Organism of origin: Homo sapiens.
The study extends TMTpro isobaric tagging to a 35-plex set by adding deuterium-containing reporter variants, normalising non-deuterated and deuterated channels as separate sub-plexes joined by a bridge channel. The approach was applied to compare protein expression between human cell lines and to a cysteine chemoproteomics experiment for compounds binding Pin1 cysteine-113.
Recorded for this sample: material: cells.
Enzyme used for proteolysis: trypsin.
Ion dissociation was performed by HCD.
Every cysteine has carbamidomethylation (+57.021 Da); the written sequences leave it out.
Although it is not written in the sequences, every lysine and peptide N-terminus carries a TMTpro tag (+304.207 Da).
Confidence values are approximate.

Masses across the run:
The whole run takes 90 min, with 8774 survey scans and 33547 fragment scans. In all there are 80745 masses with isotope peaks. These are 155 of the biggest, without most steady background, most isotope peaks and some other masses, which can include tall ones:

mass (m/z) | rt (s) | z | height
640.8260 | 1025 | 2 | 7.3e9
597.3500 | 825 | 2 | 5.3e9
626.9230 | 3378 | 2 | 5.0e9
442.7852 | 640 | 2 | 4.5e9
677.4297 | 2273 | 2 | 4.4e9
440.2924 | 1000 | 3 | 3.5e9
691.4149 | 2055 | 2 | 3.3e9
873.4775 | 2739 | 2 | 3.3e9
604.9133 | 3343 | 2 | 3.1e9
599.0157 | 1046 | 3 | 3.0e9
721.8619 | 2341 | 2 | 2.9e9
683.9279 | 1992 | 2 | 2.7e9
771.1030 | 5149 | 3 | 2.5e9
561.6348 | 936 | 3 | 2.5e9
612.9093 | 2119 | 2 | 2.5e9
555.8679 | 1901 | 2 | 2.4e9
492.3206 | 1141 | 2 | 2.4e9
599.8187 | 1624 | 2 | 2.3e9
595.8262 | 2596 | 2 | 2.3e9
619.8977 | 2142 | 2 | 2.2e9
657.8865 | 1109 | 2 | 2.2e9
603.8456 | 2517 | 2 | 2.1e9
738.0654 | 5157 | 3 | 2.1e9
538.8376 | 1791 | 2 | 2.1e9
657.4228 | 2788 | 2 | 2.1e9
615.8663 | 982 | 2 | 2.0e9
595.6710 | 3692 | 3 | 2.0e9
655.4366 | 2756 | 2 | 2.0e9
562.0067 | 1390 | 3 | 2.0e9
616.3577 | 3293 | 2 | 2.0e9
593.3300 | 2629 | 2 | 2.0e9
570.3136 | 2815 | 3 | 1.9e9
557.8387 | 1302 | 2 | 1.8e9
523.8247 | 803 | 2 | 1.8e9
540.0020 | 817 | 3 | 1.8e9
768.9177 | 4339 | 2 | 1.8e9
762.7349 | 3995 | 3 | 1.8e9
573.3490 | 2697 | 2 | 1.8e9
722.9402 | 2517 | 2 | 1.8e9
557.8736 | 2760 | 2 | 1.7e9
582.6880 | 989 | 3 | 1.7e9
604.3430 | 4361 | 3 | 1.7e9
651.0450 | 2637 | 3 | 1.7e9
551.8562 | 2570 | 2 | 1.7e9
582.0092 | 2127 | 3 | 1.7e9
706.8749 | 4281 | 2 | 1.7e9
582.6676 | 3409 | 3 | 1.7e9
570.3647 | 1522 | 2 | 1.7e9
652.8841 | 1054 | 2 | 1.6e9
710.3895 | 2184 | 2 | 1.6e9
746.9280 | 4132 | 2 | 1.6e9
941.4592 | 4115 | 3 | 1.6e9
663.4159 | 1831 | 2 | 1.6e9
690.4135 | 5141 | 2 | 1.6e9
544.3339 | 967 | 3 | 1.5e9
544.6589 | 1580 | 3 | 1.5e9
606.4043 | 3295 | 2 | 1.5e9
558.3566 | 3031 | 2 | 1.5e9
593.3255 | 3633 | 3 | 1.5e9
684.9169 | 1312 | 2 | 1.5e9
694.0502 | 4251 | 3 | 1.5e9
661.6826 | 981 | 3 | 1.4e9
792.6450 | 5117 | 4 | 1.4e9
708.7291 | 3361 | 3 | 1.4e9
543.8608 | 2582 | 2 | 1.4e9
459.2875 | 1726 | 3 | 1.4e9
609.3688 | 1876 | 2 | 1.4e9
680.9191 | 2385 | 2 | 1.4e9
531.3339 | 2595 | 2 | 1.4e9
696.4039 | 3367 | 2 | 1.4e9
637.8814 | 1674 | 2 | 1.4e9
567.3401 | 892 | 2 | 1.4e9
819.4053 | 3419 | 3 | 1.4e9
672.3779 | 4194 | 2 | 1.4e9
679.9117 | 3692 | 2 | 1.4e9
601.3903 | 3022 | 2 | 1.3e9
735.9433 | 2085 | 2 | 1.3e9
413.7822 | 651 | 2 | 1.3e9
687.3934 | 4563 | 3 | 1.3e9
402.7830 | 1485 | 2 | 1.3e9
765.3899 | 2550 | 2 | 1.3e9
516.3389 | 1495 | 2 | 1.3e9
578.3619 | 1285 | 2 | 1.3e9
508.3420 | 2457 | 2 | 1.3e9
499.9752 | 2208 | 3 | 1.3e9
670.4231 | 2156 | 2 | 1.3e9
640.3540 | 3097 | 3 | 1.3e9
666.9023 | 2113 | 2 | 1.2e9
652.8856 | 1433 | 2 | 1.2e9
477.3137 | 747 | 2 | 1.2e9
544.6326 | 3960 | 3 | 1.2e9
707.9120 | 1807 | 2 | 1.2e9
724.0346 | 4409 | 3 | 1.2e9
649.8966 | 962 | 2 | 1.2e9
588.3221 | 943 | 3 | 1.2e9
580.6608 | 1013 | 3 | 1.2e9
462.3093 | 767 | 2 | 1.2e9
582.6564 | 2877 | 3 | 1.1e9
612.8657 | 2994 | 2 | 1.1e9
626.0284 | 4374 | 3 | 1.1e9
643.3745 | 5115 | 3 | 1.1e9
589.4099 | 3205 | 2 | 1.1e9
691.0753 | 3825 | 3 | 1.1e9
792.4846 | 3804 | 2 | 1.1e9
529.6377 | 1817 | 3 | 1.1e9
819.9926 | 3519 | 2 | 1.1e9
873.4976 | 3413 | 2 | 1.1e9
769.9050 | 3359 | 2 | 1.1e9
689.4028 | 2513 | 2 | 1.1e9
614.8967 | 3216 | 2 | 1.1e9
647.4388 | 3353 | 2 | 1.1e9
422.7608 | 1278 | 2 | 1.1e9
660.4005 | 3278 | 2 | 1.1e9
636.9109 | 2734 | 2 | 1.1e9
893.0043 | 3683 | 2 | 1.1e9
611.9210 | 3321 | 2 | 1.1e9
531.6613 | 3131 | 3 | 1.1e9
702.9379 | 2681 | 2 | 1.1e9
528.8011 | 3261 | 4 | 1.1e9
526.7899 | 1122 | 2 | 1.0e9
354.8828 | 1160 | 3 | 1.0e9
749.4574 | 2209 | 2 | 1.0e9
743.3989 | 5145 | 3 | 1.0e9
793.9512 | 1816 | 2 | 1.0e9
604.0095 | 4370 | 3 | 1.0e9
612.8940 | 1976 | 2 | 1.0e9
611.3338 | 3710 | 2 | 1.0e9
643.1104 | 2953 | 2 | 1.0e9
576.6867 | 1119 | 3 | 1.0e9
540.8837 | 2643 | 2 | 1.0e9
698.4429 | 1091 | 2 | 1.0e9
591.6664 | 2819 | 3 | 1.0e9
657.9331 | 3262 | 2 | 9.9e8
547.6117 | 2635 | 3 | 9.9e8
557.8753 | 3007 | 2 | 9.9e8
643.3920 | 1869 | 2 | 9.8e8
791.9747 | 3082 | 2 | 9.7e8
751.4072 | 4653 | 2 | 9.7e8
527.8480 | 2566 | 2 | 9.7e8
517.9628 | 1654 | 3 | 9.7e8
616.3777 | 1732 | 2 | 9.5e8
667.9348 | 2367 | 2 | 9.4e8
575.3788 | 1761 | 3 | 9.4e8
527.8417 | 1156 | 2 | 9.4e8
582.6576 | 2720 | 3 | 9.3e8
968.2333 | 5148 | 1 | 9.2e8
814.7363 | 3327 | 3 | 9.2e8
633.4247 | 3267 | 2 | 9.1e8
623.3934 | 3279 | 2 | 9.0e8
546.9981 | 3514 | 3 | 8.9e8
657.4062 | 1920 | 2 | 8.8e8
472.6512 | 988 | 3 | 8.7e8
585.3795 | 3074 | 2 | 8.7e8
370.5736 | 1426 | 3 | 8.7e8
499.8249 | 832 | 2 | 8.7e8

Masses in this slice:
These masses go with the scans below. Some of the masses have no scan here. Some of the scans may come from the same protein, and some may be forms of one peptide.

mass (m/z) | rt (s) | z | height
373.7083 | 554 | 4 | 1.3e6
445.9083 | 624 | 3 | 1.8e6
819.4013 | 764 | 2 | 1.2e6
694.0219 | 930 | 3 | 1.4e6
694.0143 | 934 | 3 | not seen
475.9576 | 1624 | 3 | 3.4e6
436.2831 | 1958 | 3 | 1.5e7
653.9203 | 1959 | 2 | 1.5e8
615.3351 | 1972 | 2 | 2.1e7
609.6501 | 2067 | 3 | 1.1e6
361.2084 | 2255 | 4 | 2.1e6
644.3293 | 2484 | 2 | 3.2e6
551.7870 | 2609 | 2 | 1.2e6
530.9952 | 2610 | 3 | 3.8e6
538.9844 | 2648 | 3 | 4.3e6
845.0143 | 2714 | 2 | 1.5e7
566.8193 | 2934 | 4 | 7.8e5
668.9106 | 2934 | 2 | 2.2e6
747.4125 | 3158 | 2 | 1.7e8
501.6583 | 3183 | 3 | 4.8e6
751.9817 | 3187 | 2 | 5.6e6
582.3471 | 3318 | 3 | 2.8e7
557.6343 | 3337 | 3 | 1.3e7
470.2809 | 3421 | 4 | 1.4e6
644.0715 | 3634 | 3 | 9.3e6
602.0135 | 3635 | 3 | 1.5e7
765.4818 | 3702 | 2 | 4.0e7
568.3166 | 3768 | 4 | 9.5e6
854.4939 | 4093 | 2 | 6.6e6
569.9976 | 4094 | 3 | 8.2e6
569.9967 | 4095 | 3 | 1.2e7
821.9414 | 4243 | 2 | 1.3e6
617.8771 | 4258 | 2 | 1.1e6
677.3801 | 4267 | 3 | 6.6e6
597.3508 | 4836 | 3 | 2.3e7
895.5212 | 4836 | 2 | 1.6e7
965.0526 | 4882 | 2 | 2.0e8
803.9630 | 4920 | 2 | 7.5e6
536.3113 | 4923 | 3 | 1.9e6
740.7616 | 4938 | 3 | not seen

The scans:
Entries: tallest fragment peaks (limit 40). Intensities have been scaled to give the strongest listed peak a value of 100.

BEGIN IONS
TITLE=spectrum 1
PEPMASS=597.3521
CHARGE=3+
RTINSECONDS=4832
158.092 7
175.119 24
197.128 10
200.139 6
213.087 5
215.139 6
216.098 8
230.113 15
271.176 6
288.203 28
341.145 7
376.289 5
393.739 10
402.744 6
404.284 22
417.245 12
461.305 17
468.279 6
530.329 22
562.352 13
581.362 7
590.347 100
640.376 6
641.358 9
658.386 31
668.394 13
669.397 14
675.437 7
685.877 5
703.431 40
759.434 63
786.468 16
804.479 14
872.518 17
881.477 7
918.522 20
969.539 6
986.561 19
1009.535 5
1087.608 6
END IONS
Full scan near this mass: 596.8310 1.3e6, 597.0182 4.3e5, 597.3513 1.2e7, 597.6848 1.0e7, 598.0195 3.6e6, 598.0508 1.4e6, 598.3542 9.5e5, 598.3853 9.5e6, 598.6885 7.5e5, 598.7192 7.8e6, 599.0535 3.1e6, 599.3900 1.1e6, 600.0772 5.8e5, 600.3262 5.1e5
Annotated peaks:
mz,ion
175.119,y1+
288.203,y2+
417.245,y3+
530.329,y4+
658.386,y5+
759.434,y6+
872.518,y7+
986.561,y8+
1087.608,y9+
404.284,b1+
461.305,b2+
590.347,b3+
703.431,b4+
804.479,b5+
918.522,b6+
158.092,y1-NH3+
271.176,y2-NH3+
640.376,y5-H2O+
641.358,y5-NH3+
969.539,y8-NH3+
786.468,b5-H2O+
376.289,a1+
562.352,a3+
675.437,a4+
197.128,int. LT-H2O
215.139,int. LT
216.098,int. TN
230.113,int. TQ
Peptide call: VGELTNLTQIELR - 0.99
Protein: Volume-regulated anion channel subunit LRRC8A (LRRC8A, Q8IWT6)

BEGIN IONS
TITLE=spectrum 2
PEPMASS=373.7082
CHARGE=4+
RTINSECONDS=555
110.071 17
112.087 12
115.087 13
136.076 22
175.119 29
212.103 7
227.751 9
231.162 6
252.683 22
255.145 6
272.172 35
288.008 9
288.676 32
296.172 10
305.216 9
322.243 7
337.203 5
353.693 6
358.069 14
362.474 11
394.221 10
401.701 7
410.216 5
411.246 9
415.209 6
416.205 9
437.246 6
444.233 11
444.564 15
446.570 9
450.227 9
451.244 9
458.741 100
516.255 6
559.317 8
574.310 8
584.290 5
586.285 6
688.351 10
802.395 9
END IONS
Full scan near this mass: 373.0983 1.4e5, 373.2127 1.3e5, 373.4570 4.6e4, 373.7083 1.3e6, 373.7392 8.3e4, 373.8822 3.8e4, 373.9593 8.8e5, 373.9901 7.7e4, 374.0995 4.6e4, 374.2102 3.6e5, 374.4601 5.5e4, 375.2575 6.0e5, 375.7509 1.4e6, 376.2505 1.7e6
Annotated peaks:
mz,ion
175.119,y1+
272.172,y2+
296.172,y4++
410.216,y6++
458.741,y7++
516.255,y8++
231.162,b1++
288.676,b2++
337.203,b3++
394.221,b4++
451.244,b5++
255.145,y2-NH3+
411.246,y3-NH3+
574.310,y4-NH3+
688.351,y5-NH3+
802.395,y6-NH3+
401.701,y6-NH3++
450.227,y7-NH3++
559.317,b2-NH3+
212.103,int. PN
112.087,R-NH3 immonium
136.076,Y immonium
305.216,cleaved tag
Peptide call: RDPNNYRPR - 0.99
Protein: ATP-binding cassette sub-family E member 1 (ABCE1, P61221)

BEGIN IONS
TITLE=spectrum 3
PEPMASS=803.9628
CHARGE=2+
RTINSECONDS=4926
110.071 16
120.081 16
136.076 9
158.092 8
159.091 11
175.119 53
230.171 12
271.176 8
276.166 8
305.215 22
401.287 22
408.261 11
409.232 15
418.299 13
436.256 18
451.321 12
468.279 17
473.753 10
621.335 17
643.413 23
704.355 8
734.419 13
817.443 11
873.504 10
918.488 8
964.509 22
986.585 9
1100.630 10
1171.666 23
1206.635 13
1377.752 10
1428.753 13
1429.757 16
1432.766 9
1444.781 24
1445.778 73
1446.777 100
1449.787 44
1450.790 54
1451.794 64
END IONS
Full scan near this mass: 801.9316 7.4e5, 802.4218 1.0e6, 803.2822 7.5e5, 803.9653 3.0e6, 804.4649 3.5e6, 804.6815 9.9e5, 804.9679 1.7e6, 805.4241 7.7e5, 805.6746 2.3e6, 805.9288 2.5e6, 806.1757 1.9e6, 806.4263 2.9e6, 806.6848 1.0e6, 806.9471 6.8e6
Annotated peaks:
mz,ion
175.119,y1+
401.287,y3+
643.413,y5+
873.504,y7+
986.585,y8+
1100.630,y9+
1171.666,y10+
436.256,b1+
621.335,b3+
734.419,b4+
964.509,b6+
1206.635,b8+
158.092,y1-NH3+
271.176,y2-NH3+
408.261,a1+
305.215,cleaved tag
Peptide call: MANLTELELIR - 0.99
Protein: Volume-regulated anion channel subunit LRRC8A (LRRC8A, Q8IWT6)

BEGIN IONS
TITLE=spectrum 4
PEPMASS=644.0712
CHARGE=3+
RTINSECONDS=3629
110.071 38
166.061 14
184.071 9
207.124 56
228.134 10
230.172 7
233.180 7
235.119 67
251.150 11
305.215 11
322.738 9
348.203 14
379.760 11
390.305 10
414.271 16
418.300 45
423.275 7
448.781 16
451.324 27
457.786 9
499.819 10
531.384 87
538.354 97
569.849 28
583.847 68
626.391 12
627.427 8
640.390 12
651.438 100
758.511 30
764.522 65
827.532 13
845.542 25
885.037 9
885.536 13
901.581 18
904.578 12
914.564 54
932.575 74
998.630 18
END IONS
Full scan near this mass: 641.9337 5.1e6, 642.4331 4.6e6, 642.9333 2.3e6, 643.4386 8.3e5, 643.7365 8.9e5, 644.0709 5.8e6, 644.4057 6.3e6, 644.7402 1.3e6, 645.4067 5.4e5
Annotated peaks:
mz,ion
451.324,y1+
538.354,y2+
651.438,y3+
764.522,y4+
901.581,y5+
998.630,y6+
499.819,y6++
418.300,b1+
531.384,b2+
758.511,b4+
845.542,b5+
932.575,b6+
583.847,b8++
640.390,b9++
827.532,b5-H2O+
914.564,b6-H2O+
390.305,a1+
904.578,a6+
207.124,int. PH-CO
228.134,int. IN
235.119,int. PH
251.150,int. HL
348.203,int. PHL
110.071,H immonium
305.215,cleaved tag
Peptide call: LIINSSPHLISK - 0.99
Protein: Putative pre-mRNA-splicing factor ATP-dependent RNA helicase DHX32 (DHX32, Q7L7V1)

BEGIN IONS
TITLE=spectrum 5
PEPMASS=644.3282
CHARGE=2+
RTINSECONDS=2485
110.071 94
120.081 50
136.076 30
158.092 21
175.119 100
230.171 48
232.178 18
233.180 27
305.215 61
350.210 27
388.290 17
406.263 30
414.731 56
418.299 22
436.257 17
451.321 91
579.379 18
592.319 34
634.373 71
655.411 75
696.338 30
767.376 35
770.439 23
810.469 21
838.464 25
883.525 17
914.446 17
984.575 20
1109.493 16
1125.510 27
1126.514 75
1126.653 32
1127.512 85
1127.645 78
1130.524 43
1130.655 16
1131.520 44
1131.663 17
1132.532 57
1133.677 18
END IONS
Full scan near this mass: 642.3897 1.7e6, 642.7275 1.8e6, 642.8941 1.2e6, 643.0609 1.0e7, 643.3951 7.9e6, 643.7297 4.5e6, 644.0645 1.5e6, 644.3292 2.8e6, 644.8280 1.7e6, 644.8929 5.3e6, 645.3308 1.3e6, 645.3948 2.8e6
Annotated peaks:
mz,ion
175.119,y1+
592.319,y5+
436.257,b1+
696.338,b3+
767.376,b4+
914.446,b5+
158.092,y1-NH3+
120.081,F immonium
305.215,cleaved tag
Peptide call: MMEAFAQR - 0.99
Protein: Cytohesin-1 (CYTH1, Q15438) (or a close relative)

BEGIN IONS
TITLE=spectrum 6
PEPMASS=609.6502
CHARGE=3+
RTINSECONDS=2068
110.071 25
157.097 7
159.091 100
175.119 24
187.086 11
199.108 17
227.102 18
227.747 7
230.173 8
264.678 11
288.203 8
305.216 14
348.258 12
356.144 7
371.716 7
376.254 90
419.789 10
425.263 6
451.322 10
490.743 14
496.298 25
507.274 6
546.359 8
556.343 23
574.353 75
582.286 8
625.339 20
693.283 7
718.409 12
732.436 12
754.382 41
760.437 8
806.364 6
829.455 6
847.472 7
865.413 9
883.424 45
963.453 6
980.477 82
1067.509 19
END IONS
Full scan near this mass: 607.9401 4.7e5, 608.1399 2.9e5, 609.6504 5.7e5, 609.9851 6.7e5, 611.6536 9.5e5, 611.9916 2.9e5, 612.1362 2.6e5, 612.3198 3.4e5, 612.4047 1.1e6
Annotated peaks:
mz,ion
175.119,y1+
288.203,y2+
425.263,y3+
496.298,y4+
625.339,y5+
754.382,y6+
883.424,y7+
980.477,y8+
490.743,y8++
1067.509,y9+
376.254,b1+
574.353,b3+
760.437,b4+
847.472,b5+
865.413,y7-H2O+
963.453,y8-NH3+
556.343,b3-H2O+
829.455,b5-H2O+
348.258,a1+
546.359,a3+
732.436,a4+
199.108,int. PT
227.102,int. PE
356.144,int. PEE
693.283,int. PEEEAH
110.071,H immonium
159.091,W immonium
305.216,cleaved tag
Peptide call: APTWSPEEEAHLR - 0.99
Protein: Protein timeless homolog (TIMELESS, Q9UNS1)

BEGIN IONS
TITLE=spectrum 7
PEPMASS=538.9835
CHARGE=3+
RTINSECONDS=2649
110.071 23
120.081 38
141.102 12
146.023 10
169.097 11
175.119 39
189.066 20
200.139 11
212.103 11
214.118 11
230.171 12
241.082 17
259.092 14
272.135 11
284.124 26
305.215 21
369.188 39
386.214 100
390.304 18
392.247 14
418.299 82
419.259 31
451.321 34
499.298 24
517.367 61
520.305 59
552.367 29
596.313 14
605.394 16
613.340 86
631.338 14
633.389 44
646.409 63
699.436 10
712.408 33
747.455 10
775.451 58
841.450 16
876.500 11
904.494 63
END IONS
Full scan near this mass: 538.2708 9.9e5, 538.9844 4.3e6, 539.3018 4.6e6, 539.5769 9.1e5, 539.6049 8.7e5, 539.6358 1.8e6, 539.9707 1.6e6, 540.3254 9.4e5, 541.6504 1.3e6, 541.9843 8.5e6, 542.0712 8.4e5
Annotated peaks:
mz,ion
451.321,y1+
552.367,y2+
699.436,y3+
392.247,b1+
520.305,b2+
633.389,b3+
605.394,a3+
284.124,int. PAD
120.081,F immonium
305.215,cleaved tag
Peptide call: SQLPADFTK - 0.99
Protein: Isoform 2 of Rap guanine nucleotide exchange factor 2 (RAPGEF2, Q9Y4G8-2)

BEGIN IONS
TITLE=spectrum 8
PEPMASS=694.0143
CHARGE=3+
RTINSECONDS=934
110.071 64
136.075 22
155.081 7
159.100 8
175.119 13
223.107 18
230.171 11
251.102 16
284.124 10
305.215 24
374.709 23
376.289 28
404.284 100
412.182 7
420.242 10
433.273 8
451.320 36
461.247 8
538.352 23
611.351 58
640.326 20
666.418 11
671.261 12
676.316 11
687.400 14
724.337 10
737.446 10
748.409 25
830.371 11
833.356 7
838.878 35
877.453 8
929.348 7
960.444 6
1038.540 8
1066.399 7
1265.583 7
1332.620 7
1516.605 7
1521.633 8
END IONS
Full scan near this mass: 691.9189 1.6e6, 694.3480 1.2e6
Annotated peaks:
mz,ion
451.320,y1+
611.351,y2+
748.409,y3+
374.709,y3++
877.453,y4+
1265.583,y8+
838.878,y12++
404.284,b1+
687.400,b4+
1332.620,b10+
830.371,y12-NH3++
376.289,a1+
155.081,int. PG
284.124,int. PGE
412.182,int. PGEQ
110.071,H immonium
305.215,cleaved tag
Peptide call: VPGEQGSDEEHCK - 0.99
Protein: Protein timeless homolog (TIMELESS, Q9UNS1)

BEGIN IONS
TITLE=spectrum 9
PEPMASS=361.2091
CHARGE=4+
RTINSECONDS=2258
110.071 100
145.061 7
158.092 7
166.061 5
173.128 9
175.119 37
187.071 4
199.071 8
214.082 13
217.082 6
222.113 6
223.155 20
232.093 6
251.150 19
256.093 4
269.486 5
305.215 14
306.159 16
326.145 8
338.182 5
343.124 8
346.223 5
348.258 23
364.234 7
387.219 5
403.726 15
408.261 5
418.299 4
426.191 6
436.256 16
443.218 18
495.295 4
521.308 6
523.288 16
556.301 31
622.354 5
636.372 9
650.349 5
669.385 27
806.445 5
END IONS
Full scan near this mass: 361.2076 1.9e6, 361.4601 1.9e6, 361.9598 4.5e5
Annotated peaks:
mz,ion
175.119,y1+
306.159,y2+
443.218,y3+
222.113,y3++
556.301,y4+
669.385,y5+
806.445,y6+
403.726,y6++
269.486,y6+++
436.256,b1+
523.288,b2+
636.372,b3+
387.219,b4++
158.092,y1-NH3+
426.191,y3-NH3+
408.261,a1+
495.295,a2+
223.155,int. IH-CO
251.150,int. IH
338.182,int. SIH
364.234,int. IHL
110.071,H immonium
305.215,cleaved tag
Peptide call: MSIHLIHMR - 0.99
Protein: HIG1 domain family member 1A, mitochondrial (HIGD1A, Q9Y241) (or a close relative)

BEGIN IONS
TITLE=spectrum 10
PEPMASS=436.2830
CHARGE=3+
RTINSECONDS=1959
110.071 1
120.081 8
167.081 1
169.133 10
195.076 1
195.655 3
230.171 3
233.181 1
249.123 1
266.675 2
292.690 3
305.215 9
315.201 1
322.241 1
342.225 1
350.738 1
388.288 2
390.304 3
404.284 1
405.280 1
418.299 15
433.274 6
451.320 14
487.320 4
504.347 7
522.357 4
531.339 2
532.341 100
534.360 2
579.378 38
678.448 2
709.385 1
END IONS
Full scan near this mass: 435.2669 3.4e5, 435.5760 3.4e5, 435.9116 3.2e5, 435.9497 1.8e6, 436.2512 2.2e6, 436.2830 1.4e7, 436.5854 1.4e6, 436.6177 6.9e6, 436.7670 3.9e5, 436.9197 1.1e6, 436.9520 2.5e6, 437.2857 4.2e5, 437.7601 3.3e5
Annotated peaks:
mz,ion
451.320,y1+
522.357,y2+
579.378,y3+
678.448,y4+
418.299,b1+
532.341,b2+
390.304,a1+
504.347,a2+
305.215,cleaved tag
Peptide call: LNPVGAK - 0.99
Protein: GrpE protein homolog 1, mitochondrial (GRPEL1, Q9HAV7)

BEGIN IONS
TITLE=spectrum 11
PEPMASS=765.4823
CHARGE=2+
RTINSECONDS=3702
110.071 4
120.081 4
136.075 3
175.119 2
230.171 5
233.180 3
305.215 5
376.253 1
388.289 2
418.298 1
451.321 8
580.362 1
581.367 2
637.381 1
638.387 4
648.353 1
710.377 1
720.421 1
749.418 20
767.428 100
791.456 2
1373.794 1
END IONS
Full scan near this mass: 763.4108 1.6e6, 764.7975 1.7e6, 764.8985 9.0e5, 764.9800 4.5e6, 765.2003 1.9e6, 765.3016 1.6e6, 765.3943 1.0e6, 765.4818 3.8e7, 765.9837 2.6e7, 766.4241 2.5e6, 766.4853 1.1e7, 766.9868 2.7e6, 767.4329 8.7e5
Annotated peaks: no ion series assigned
Peptide call: no reliable match

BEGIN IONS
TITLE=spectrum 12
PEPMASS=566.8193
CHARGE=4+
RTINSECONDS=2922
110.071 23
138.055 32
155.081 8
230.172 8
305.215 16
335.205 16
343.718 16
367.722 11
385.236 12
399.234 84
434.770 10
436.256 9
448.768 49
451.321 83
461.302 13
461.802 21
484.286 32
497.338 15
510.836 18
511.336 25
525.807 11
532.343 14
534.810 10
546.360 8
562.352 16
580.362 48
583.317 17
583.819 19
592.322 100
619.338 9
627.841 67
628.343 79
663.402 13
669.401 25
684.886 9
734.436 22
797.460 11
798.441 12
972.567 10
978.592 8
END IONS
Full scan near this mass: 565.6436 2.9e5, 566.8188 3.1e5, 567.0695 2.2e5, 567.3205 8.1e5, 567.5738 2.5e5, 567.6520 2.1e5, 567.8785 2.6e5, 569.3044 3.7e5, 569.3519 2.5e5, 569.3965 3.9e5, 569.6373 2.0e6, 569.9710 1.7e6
Annotated peaks:
mz,ion
451.321,y1+
580.362,y2+
798.441,y4+
532.343,b3+
669.401,b4+
335.205,b4++
797.460,b5+
399.234,b5++
448.768,b6++
484.286,b7++
534.810,b8++
592.322,b9++
627.841,b10++
562.352,y2-H2O+
663.402,y3-CH4SO+
734.436,y4-CH4SO+
525.807,b8-H2O++
583.317,b9-H2O++
110.071,H immonium
305.215,cleaved tag
583.819,b9-H2O++ M+1
628.343,b10++ M+1
Peptide call: GLGHQVATDALVAM(ox)EK - 0.99
Protein: RNA-splicing ligase RtcB homolog (RTCB, Q9Y3I0)

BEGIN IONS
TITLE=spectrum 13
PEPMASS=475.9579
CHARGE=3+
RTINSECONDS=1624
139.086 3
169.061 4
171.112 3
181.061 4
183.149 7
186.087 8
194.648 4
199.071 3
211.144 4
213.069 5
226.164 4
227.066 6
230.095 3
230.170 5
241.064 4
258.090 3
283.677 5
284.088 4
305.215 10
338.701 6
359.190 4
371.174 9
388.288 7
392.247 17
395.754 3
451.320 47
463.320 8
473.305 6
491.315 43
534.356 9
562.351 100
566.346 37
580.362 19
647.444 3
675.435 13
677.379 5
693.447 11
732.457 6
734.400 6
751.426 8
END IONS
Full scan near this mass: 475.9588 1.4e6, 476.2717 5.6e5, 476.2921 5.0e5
Annotated peaks:
mz,ion
451.320,y1+
226.164,y1++
566.346,y2+
283.677,y2++
751.426,y4+
392.247,b1+
491.315,b2+
562.351,b3+
675.435,b4+
732.457,b5+
677.379,y3-NH3+
338.701,y3-H2O++
734.400,y4-NH3+
473.305,b2-H2O+
463.320,a2+
534.356,a3+
647.444,a4+
171.112,int. VA
186.087,int. GQ
305.215,cleaved tag
Peptide call: SVALGQDK - 0.99
Protein: Centrosomal protein of 97 kDa (CEP97, Q8IW35)

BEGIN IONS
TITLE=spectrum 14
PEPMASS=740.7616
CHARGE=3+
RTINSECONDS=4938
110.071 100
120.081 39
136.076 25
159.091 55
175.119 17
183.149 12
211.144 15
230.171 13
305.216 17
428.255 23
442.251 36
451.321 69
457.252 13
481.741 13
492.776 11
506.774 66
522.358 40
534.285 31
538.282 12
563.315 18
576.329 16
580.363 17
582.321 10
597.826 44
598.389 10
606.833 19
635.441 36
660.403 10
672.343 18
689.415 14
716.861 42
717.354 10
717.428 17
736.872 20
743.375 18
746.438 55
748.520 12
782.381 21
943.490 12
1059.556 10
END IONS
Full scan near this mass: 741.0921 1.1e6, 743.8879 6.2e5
Annotated peaks:
mz,ion
451.321,y1+
522.358,y2+
635.441,y3+
748.520,y4+
576.329,b3+
689.415,b4+
746.438,b5+
442.251,b6++
506.774,b7++
563.315,b8++
606.833,b9++
736.872,b11++
597.826,b9-H2O++
110.071,H immonium
305.216,cleaved tag
Peptide call: AAELGHELSMEILAK - 0.90
Protein: Ankyrin repeat and EF-hand domain-containing protein 1 (ANKEF1, Q9NU02)

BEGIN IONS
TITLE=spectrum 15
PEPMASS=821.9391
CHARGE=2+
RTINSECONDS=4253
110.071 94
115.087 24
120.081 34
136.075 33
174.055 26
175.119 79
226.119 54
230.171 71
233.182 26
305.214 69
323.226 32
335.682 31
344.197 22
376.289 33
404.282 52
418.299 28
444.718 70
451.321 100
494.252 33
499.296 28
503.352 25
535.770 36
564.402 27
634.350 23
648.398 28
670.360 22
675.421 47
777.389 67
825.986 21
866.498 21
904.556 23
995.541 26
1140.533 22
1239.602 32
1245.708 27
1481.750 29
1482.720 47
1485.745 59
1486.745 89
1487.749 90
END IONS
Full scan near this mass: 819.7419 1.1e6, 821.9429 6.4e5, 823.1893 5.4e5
Annotated peaks:
mz,ion
175.119,y1+
777.389,y7+
1140.533,y10+
1239.602,y11+
404.282,b1+
503.352,b2+
866.498,b5+
995.541,b6+
376.289,a1+
120.081,F immonium
305.214,cleaved tag
Peptide call: VVTFDEVMATAR - 0.90
Protein: T-complex protein 11-like protein 2 (TCP11L2, Q8N4U5)

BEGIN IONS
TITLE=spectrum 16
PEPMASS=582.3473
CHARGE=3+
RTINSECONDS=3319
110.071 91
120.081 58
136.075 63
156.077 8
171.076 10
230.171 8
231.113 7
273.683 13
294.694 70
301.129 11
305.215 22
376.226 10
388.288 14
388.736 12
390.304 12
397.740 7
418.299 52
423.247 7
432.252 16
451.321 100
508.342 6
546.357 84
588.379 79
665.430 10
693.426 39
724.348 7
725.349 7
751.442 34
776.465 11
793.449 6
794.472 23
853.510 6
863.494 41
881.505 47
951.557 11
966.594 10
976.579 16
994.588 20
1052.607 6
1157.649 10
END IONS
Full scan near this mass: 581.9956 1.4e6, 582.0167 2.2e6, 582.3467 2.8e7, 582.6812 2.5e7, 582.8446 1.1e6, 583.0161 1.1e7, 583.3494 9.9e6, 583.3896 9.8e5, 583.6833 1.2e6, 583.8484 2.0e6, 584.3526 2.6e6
Annotated peaks:
mz,ion
451.321,y1+
588.379,y2+
294.694,y2++
751.442,y3+
376.226,y3++
951.557,y5+
1052.607,y6+
418.299,b1+
546.357,b2+
693.426,b3+
794.472,b4+
881.505,b5+
994.588,b6+
1157.649,b7+
776.465,b4-H2O+
863.494,b5-H2O+
976.579,b6-H2O+
390.304,a1+
665.430,a3+
853.510,a5+
966.594,a6+
301.129,int. YH
110.071,H immonium
120.081,F immonium
136.075,Y immonium
305.215,cleaved tag
Peptide call: IQFTSLYHK - 0.99
Protein: Forkhead box protein K1 (FOXK1, P85037)

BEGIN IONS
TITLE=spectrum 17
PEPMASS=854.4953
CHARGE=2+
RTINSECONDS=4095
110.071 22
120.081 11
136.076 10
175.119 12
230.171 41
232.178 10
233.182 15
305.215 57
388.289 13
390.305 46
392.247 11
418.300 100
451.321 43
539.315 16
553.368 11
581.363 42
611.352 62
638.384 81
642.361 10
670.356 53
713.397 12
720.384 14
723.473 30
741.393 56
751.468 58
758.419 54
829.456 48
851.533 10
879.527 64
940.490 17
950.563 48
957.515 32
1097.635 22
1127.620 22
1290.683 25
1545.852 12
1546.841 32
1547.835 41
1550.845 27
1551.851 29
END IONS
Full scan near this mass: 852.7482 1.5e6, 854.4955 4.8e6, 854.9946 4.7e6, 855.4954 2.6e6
Annotated peaks:
mz,ion
451.321,y1+
611.352,y2+
758.419,y3+
829.456,y4+
957.515,y5+
1127.620,y7+
1290.683,y8+
418.300,b1+
581.363,b2+
638.384,b3+
751.468,b4+
879.527,b5+
950.563,b6+
1097.635,b7+
741.393,y3-NH3+
940.490,y5-NH3+
390.305,a1+
553.368,a2+
723.473,a4+
851.533,a5+
120.081,F immonium
136.076,Y immonium
305.215,cleaved tag
Peptide call: LYGIQAFCK - 0.99
Protein: GrpE protein homolog 1, mitochondrial (GRPEL1, Q9HAV7)

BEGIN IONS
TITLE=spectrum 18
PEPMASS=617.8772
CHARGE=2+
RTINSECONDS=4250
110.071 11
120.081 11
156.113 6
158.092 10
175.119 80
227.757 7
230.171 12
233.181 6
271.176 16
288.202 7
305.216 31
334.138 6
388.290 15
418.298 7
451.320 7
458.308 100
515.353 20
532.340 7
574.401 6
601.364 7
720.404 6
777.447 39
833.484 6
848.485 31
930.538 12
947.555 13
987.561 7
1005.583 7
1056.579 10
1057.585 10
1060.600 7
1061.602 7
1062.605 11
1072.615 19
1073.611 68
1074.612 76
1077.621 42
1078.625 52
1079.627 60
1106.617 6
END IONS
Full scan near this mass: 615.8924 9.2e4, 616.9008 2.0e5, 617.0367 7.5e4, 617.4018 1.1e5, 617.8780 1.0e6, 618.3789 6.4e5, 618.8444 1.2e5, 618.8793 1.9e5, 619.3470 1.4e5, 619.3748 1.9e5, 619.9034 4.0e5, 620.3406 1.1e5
Annotated peaks:
mz,ion
175.119,y1+
288.202,y2+
458.308,y4+
720.404,y6+
833.484,y7+
515.353,b2+
777.447,b4+
848.485,b5+
947.555,b6+
158.092,y1-NH3+
271.176,y2-NH3+
334.138,int. FDA
120.081,F immonium
305.216,cleaved tag
Peptide call: PLFDAVIR - 0.99
Protein: Protein timeless homolog (TIMELESS, Q9UNS1)

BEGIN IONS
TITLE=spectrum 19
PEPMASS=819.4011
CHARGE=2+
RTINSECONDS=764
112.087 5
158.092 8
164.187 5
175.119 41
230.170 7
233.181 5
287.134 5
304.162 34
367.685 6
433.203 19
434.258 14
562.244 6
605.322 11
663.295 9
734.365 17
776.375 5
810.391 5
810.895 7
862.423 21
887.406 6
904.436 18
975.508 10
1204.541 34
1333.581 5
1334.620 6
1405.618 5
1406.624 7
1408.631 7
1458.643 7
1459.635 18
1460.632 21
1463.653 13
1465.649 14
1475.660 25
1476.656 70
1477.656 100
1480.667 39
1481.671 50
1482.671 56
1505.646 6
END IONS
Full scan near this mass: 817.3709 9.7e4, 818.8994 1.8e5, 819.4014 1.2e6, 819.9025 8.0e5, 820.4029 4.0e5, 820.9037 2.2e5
Annotated peaks:
mz,ion
175.119,y1+
304.162,y2+
433.203,y3+
562.244,y4+
663.295,y5+
776.375,y6+
904.436,y7+
1204.541,y10+
434.258,b1+
605.322,b3+
734.365,b4+
862.423,b5+
975.508,b6+
158.092,y1-NH3+
287.134,y2-NH3+
887.406,y7-NH3+
810.391,p-H2O++
810.895,p-NH3++
112.087,R-NH3 immonium
Peptide call: EGNEQLTEEER - 0.99
Protein: ATPase family gene 2 protein homolog A (AFG2A, Q8NB90)

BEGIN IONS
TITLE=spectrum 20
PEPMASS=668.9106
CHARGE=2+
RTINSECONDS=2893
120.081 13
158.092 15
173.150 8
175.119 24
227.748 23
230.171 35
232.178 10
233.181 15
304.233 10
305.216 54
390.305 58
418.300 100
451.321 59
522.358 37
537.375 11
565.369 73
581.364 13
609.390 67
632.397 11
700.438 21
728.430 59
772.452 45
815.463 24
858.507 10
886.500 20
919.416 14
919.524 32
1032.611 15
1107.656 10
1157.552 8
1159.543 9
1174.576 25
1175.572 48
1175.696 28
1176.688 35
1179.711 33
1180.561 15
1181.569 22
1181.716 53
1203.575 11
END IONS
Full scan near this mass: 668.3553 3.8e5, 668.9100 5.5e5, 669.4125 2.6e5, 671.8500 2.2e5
Annotated peaks: no ion series assigned
Peptide call: no confident match

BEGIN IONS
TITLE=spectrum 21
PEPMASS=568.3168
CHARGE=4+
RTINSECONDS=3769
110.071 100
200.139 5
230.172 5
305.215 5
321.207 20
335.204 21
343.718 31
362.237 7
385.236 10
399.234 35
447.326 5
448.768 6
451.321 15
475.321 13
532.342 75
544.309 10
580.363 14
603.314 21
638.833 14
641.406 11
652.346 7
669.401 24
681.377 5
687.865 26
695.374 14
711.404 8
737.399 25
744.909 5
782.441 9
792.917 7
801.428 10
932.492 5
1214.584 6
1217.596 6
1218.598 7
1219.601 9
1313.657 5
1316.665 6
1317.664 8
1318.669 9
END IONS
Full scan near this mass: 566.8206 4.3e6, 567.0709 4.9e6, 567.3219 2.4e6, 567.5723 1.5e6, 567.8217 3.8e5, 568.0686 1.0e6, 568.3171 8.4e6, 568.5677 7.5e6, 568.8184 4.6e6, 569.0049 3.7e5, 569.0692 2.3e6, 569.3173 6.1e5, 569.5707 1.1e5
Compared with scan 12, this peptide measures about 5.99 Da heavier. Shared peaks include that scan's b3+, b4+, b4++, b5++, b6++, y1+ and y2+.
Annotated peaks:
mz,ion
451.321,y1+
580.363,y2+
711.404,y3+
782.441,y4+
652.346,y9++
687.865,y10++
737.399,y11++
801.428,y12++
362.237,b1+
475.321,b2+
532.342,b3+
669.401,b4+
335.204,b4++
399.234,b5++
448.768,b6++
603.314,b9++
638.833,b10++
695.374,b11++
744.909,b12++
792.917,y12-NH3++
447.326,a2+
641.406,a4+
110.071,H immonium
305.215,cleaved tag
Peptide call: GLGHQVATDALVAMEK plus a sodium ion in place of a proton (+21.982 Da), site not determined - 0.90
Protein: RNA-splicing ligase RtcB homolog (RTCB, Q9Y3I0)

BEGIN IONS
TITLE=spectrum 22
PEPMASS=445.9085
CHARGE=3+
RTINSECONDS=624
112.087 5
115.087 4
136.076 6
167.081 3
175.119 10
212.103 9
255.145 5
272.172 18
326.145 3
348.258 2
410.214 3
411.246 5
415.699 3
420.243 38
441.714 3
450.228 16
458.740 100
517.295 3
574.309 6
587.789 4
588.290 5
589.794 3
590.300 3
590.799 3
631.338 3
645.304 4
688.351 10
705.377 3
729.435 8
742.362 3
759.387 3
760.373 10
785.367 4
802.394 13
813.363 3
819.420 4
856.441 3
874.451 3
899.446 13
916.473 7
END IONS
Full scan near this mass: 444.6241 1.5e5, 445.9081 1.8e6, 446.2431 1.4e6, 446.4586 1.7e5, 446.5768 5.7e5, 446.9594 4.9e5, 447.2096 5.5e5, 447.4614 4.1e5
Compared with scan 2, this peptide measures about 156.10 Da lighter. Shared peaks include scan 2's y1+, y2+, y6++ and y7++.
Annotated peaks:
mz,ion
175.119,y1+
272.172,y2+
705.377,y5+
819.420,y6+
410.214,y6++
916.473,y7+
458.740,y7++
420.243,b1+
517.295,b2+
631.338,b3+
255.145,y2-NH3+
411.246,y3-NH3+
574.309,y4-NH3+
688.351,y5-NH3+
802.394,y6-NH3+
899.446,y7-NH3+
450.228,y7-NH3++
212.103,int. PN
326.145,int. PNN
742.362,int. PNNYRP
112.087,R-NH3 immonium
136.076,Y immonium
Peptide call: DPNNYRPR - 0.99
Protein: ATP-binding cassette sub-family E member 1 (ABCE1, P61221)

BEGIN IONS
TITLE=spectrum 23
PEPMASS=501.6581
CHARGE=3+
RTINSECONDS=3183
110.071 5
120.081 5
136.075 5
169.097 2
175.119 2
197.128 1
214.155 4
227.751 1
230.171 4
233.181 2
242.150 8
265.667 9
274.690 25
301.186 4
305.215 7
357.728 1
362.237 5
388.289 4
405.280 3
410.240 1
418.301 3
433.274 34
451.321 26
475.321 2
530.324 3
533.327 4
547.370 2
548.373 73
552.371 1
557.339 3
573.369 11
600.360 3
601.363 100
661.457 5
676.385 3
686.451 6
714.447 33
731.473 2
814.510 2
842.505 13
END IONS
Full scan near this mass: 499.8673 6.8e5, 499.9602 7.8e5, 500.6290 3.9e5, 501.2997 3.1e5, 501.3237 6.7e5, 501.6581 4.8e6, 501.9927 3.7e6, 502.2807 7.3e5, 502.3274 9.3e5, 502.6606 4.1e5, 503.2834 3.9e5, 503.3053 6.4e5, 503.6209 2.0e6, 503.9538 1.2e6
Annotated peaks:
mz,ion
451.321,y1+
548.373,y2+
274.690,y2++
661.457,y3+
362.237,b1+
433.274,b2+
530.324,b3+
601.363,b4+
714.447,b5+
842.505,b6+
405.280,a2+
573.369,a4+
686.451,a5+
814.510,a6+
169.097,int. AP
214.155,int. LQ-CO
242.150,int. LQ
410.240,int. PALQ
305.215,cleaved tag
Peptide call: GAPALQLPK - 0.99
Protein: Forkhead box protein K1 (FOXK1, P85037)

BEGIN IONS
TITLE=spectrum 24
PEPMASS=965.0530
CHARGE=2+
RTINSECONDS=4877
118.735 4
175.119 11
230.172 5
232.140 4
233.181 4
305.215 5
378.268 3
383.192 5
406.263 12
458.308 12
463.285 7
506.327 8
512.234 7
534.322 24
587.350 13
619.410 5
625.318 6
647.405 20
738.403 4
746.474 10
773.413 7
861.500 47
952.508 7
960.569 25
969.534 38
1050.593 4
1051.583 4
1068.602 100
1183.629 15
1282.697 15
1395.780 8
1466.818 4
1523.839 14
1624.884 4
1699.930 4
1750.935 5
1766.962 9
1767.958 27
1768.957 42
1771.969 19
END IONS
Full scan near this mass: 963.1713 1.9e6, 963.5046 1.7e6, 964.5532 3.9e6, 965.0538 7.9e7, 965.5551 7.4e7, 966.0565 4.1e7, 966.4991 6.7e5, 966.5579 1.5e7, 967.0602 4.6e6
Annotated peaks:
mz,ion
175.119,y1+
232.140,y2+
458.308,y4+
587.350,y5+
773.413,y7+
969.534,y9+
1068.602,y10+
1183.629,y11+
1282.697,y12+
1395.780,y13+
1466.818,y14+
1523.839,y15+
406.263,b1+
463.285,b2+
534.322,b3+
647.405,b4+
746.474,b5+
861.500,b6+
960.569,b7+
952.508,y9-NH3+
1050.593,y10-H2O+
1051.583,y10-NH3+
378.268,a1+
506.327,a3+
619.410,a4+
383.192,int. PVGE
512.234,int. PVGEE
625.318,int. PVGEEL
305.215,cleaved tag
Peptide call: TGAIVDVPVGEELLGR - 0.99
Protein: ATP synthase F(1) complex subunit alpha, mitochondrial (ATP5F1A, P25705)

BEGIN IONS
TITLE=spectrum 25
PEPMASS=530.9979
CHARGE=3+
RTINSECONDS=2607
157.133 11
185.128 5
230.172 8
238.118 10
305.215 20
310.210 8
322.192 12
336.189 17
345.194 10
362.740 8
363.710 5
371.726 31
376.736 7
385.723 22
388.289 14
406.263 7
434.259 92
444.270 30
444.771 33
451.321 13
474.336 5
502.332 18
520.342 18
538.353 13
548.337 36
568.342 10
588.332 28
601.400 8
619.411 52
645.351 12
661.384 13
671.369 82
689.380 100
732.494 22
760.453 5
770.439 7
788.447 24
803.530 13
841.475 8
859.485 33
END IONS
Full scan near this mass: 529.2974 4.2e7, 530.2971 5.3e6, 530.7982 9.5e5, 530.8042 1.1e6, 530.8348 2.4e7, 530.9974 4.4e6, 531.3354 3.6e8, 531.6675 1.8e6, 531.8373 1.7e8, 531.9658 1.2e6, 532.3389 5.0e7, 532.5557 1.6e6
Annotated peaks:
mz,ion
451.321,y1+
520.342,y2+
619.411,y3+
310.210,y3++
732.494,y4+
803.530,y5+
502.332,y7++
434.259,b1+
588.332,b3+
689.380,b4+
788.447,b5+
859.485,b6+
601.400,y3-H2O+
671.369,b4-H2O+
770.439,b5-H2O+
841.475,b6-H2O+
406.263,a1+
661.384,a4+
760.453,a5+
157.133,int. AL-CO
185.128,int. AL
305.215,cleaved tag
Peptide call: EPGTVALVS(-h2o)K - 0.80
Protein: GrpE protein homolog 1, mitochondrial (GRPEL1, Q9HAV7), if the peptide is right

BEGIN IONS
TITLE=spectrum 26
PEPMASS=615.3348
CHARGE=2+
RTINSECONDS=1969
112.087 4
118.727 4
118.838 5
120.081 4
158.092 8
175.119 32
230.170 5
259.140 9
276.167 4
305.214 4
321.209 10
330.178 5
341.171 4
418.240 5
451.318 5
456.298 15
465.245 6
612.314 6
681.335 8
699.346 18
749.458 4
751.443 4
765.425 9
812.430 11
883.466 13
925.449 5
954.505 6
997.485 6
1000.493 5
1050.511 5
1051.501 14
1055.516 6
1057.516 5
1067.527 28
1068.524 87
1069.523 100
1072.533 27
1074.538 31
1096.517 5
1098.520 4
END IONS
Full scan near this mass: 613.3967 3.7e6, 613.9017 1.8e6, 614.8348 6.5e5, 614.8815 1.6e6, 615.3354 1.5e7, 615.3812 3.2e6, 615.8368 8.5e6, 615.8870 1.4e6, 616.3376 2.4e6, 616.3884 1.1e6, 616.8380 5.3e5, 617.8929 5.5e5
Annotated peaks:
mz,ion
175.119,y1+
276.167,y2+
418.240,y4+
765.425,y7+
465.245,b1+
612.314,b2+
699.346,b3+
812.430,b4+
883.466,b5+
954.505,b6+
158.092,y1-NH3+
259.140,y2-NH3+
330.178,y3-NH3+
681.335,b3-H2O+
112.087,R-NH3 immonium
120.081,F immonium
305.214,cleaved tag
Peptide call: CFSLAATR - 0.99
Protein: Tropomodulin-3 (TMOD3, Q9NYL9)

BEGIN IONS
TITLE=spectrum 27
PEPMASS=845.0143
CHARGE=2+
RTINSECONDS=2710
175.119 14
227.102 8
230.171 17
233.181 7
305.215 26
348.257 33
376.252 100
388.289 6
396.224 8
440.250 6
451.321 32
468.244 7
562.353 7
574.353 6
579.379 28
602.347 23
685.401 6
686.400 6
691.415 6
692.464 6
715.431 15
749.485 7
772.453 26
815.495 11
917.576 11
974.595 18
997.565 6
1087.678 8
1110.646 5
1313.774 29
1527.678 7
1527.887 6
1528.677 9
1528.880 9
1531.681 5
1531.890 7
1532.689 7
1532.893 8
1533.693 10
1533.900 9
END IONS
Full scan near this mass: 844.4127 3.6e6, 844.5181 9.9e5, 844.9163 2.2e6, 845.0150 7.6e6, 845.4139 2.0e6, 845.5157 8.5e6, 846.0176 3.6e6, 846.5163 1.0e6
Annotated peaks:
mz,ion
451.321,y1+
579.379,y2+
692.464,y3+
749.485,y4+
917.576,y6+
974.595,y7+
1087.678,y8+
1313.774,y10+
376.252,b1+
602.347,b3+
715.431,b4+
772.453,b5+
997.565,b8+
1110.646,b9+
562.353,y2-NH3+
348.257,a1+
574.353,a3+
227.102,int. PE
396.224,int. PGIQ
468.244,int. PELGA
305.215,cleaved tag
Peptide call: APELGAPGIQK - 0.99
Protein: Protein timeless homolog (TIMELESS, Q9UNS1)

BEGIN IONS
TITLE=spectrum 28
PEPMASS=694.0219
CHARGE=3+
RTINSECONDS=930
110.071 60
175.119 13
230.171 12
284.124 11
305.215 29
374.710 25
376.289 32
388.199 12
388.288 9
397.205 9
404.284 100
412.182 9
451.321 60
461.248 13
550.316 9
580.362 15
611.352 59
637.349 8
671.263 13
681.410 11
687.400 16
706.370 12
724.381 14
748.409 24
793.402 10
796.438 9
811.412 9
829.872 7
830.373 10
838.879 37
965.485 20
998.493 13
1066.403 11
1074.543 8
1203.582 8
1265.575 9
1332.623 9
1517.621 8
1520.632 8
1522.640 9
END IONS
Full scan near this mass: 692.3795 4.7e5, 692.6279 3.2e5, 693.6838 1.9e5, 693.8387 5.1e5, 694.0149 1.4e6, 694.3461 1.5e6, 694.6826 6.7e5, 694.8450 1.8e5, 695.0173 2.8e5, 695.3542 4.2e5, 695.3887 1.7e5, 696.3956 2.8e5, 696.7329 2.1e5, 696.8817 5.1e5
Same precursor as scan 8 and at about the same time. The peaks in common include scan 8's b4+, b10+, y1+, y2+, y3+, y3++, y8+ and y12++.
Annotated peaks:
mz,ion
451.321,y1+
611.352,y2+
748.409,y3+
374.710,y3++
1265.575,y8+
838.879,y12++
404.284,b1+
687.400,b4+
1074.543,b8+
1203.582,b9+
1332.623,b10+
829.872,y12-H2O++
830.373,y12-NH3++
376.289,a1+
284.124,int. PGE
412.182,int. PGEQ
110.071,H immonium
305.215,cleaved tag
Peptide call: VPGEQGSDEEHCK - 0.90
Protein: Protein timeless homolog (TIMELESS, Q9UNS1)
Likely also present: GTSSSSATVSDDTEK/3 at m/z 694.02, with b3+ 550.316, y2+ 580.362, b4+ 637.349, y3+ 681.410, b5+ 724.381, y4+ 796.438, b6+ 811.412, y6+ 998.493

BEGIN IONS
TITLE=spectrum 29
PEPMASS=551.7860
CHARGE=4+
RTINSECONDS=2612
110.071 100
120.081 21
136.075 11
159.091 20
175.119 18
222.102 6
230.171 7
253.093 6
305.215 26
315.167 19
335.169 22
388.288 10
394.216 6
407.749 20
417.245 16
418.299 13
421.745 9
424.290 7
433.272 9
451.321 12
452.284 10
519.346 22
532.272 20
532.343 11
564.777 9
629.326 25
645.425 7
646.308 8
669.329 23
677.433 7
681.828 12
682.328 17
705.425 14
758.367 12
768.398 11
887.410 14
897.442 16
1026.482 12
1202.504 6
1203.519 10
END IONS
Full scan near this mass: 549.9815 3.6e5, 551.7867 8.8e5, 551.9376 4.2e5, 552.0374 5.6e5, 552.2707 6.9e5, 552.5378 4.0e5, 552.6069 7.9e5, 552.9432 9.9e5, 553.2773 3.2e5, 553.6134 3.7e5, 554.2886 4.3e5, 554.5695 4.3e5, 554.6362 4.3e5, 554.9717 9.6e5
Annotated peaks:
mz,ion
451.321,y1+
564.777,y7++
646.308,y8++
681.828,y9++
418.299,b1+
519.346,b2+
705.425,b3+
421.745,b4++
677.433,a3+
110.071,H immonium
136.075,Y immonium
159.091,W immonium
305.215,cleaved tag
682.328,y9++ M+1
Peptide call: LTWHAYPEDAENK with a sodium ion in place of a proton (+21.982 Da) (unlocalised) - 0.90
Protein: Chromobox protein homolog 5 (CBX5, P45973)

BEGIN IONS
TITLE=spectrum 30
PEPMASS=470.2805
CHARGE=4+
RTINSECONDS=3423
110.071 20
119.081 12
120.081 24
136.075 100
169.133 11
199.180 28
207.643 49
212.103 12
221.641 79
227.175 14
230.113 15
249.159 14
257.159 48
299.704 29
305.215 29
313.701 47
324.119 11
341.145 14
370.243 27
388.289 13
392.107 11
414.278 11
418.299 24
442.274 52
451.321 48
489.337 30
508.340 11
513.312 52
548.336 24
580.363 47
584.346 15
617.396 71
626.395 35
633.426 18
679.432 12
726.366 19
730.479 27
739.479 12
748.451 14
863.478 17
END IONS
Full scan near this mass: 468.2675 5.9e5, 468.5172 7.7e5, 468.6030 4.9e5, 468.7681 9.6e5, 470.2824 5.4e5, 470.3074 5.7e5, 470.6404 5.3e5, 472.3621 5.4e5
Annotated peaks:
mz,ion
451.321,y1+
633.426,y3+
748.451,y4+
863.478,y5+
442.274,b1+
221.641,b1++
513.312,b2+
257.159,b2++
626.395,b3+
313.701,b3++
739.479,b4+
370.243,b4++
414.278,a1+
199.180,int. LI-CO
227.175,int. LI
110.071,H immonium
136.075,Y immonium
305.215,cleaved tag
Peptide call: HALIIYDDLS(-h2o)K - 0.85
Protein: ATP synthase F(1) complex subunit alpha, mitochondrial (ATP5F1A, P25705)

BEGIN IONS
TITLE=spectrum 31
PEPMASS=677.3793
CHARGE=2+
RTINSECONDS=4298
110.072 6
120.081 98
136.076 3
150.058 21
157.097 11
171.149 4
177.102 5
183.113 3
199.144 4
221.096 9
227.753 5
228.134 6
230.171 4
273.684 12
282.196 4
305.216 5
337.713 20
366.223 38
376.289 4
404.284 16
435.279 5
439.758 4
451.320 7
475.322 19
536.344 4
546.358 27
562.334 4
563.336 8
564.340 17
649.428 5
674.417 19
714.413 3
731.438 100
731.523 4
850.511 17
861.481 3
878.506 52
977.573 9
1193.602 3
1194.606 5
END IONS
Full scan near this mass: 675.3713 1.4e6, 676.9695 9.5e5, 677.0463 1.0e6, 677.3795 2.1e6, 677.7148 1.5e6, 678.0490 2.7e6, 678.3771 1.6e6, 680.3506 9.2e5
Annotated peaks:
mz,ion
150.058,y1+
221.096,y2+
404.284,b1+
475.322,b2+
546.358,b3+
674.417,b4+
731.438,b5+
878.506,b6+
977.573,b7+
714.413,b5-NH3+
861.481,b6-NH3+
376.289,a1+
850.511,a6+
157.097,int. VG
171.149,int. VV-CO
199.144,int. VV
228.134,int. VGA
120.081,F immonium
305.216,cleaved tag
Peptide call: VAAQGFVVGAM - 0.99
Protein: HIG1 domain family member 1A, mitochondrial (HIGD1A, Q9Y241)

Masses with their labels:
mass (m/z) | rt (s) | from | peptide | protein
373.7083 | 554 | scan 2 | RDPNNYRPR | ABCE1
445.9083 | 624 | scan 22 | DPNNYRPR | ABCE1
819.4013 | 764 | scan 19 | EGNEQLTEEER | AFG2A
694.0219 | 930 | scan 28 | VPGEQGSDEEHCK | TIMELESS
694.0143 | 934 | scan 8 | VPGEQGSDEEHCK | TIMELESS
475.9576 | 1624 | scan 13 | SVALGQDK | CEP97
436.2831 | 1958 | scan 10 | LNPVGAK | GRPEL1
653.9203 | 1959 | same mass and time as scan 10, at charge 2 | LNPVGAK | GRPEL1
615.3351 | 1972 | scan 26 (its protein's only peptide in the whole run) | CFSLAATR | TMOD3 (rests on one peptide)
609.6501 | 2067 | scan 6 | APTWSPEEEAHLR | TIMELESS
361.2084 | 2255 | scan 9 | MSIHLIHMR | HIGD1A (or a close relative)
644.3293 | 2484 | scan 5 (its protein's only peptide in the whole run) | MMEAFAQR | CYTH1 (or a close relative) (rests on one peptide)
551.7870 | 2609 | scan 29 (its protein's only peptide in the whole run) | LTWHAYPEDAENK, carrying a sodium ion in place of a proton (+21.982 Da) at an undetermined site | CBX5 (rests on one peptide)
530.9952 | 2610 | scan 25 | EPGTVALVS(-h2o)K (uncertain) | GRPEL1, if the peptide is right
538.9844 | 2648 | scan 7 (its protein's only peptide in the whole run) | SQLPADFTK | RAPGEF2 (rests on one peptide)
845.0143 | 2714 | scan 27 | APELGAPGIQK | TIMELESS
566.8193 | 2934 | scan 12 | GLGHQVATDALVAM(ox)EK | RTCB
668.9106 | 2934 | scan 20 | unknown | -
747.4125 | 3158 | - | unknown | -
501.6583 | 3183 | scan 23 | GAPALQLPK | FOXK1
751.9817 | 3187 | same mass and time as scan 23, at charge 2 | GAPALQLPK | FOXK1
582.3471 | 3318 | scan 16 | IQFTSLYHK | FOXK1
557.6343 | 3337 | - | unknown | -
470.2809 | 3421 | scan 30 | HALIIYDDLS(-h2o)K | ATP5F1A
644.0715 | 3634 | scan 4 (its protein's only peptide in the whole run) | LIINSSPHLISK | DHX32 (rests on one peptide)
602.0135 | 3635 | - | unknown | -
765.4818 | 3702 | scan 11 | unknown | -
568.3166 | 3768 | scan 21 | GLGHQVATDALVAMEK with a sodium ion in place of a proton (+21.982 Da); the site is not settled | RTCB
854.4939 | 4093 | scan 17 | LYGIQAFCK | GRPEL1
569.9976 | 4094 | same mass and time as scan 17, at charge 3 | LYGIQAFCK | GRPEL1
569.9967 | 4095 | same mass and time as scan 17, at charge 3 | LYGIQAFCK | GRPEL1
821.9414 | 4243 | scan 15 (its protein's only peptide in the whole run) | VVTFDEVMATAR | TCP11L2 (rests on one peptide)
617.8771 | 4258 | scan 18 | PLFDAVIR | TIMELESS
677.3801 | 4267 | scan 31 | VAAQGFVVGAM | HIGD1A
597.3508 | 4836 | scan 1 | VGELTNLTQIELR | LRRC8A
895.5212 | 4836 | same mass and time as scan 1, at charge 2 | VGELTNLTQIELR | LRRC8A
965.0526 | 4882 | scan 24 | TGAIVDVPVGEELLGR | ATP5F1A
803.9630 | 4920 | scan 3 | MANLTELELIR | LRRC8A
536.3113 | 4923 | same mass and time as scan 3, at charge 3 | MANLTELELIR | LRRC8A
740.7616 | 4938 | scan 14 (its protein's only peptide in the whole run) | AAELGHELSMEILAK | ANKEF1 (rests on one peptide)

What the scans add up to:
- Scans 1 and 3: 2 peptides of Volume-regulated anion channel subunit LRRC8A (LRRC8A, Q8IWT6). These scans cover residues 590-600 and 750-762 of its 810 residues.
- Scans 2 and 22: 2 peptides of ATP-binding cassette sub-family E member 1 (ABCE1, P61221). These scans cover residues 568-576 of its 599 residues.
- Scans 6, 8, 18, 27 and 28: 4 peptides of Protein timeless homolog (TIMELESS, Q9UNS1). These scans cover residues 77-84, 819-831, 1115-1127 and 1186-1196 of its 1208 residues.
- Scans 9 and 31: 2 peptides of HIG1 domain family member 1A, mitochondrial (HIGD1A, Q9Y241). These scans cover residues 56-75 of its 93 residues. 1 of the peptides could also come from a close relative.
- Scans 10 and 17: 2 peptides of GrpE protein homolog 1, mitochondrial (GRPEL1, Q9HAV7). These scans cover residues 101-109 and 163-169 of its 217 residues. Scan 25 may belong here too.
- Scans 16 and 23: 2 peptides of Forkhead box protein K1 (FOXK1, P85037). These scans cover residues 178-186 and 199-207 of its 733 residues.
- Scans 24 and 30: 2 peptides of ATP synthase F(1) complex subunit alpha, mitochondrial (ATP5F1A, P25705). These scans cover residues 134-149 and 306-316 of its 553 residues.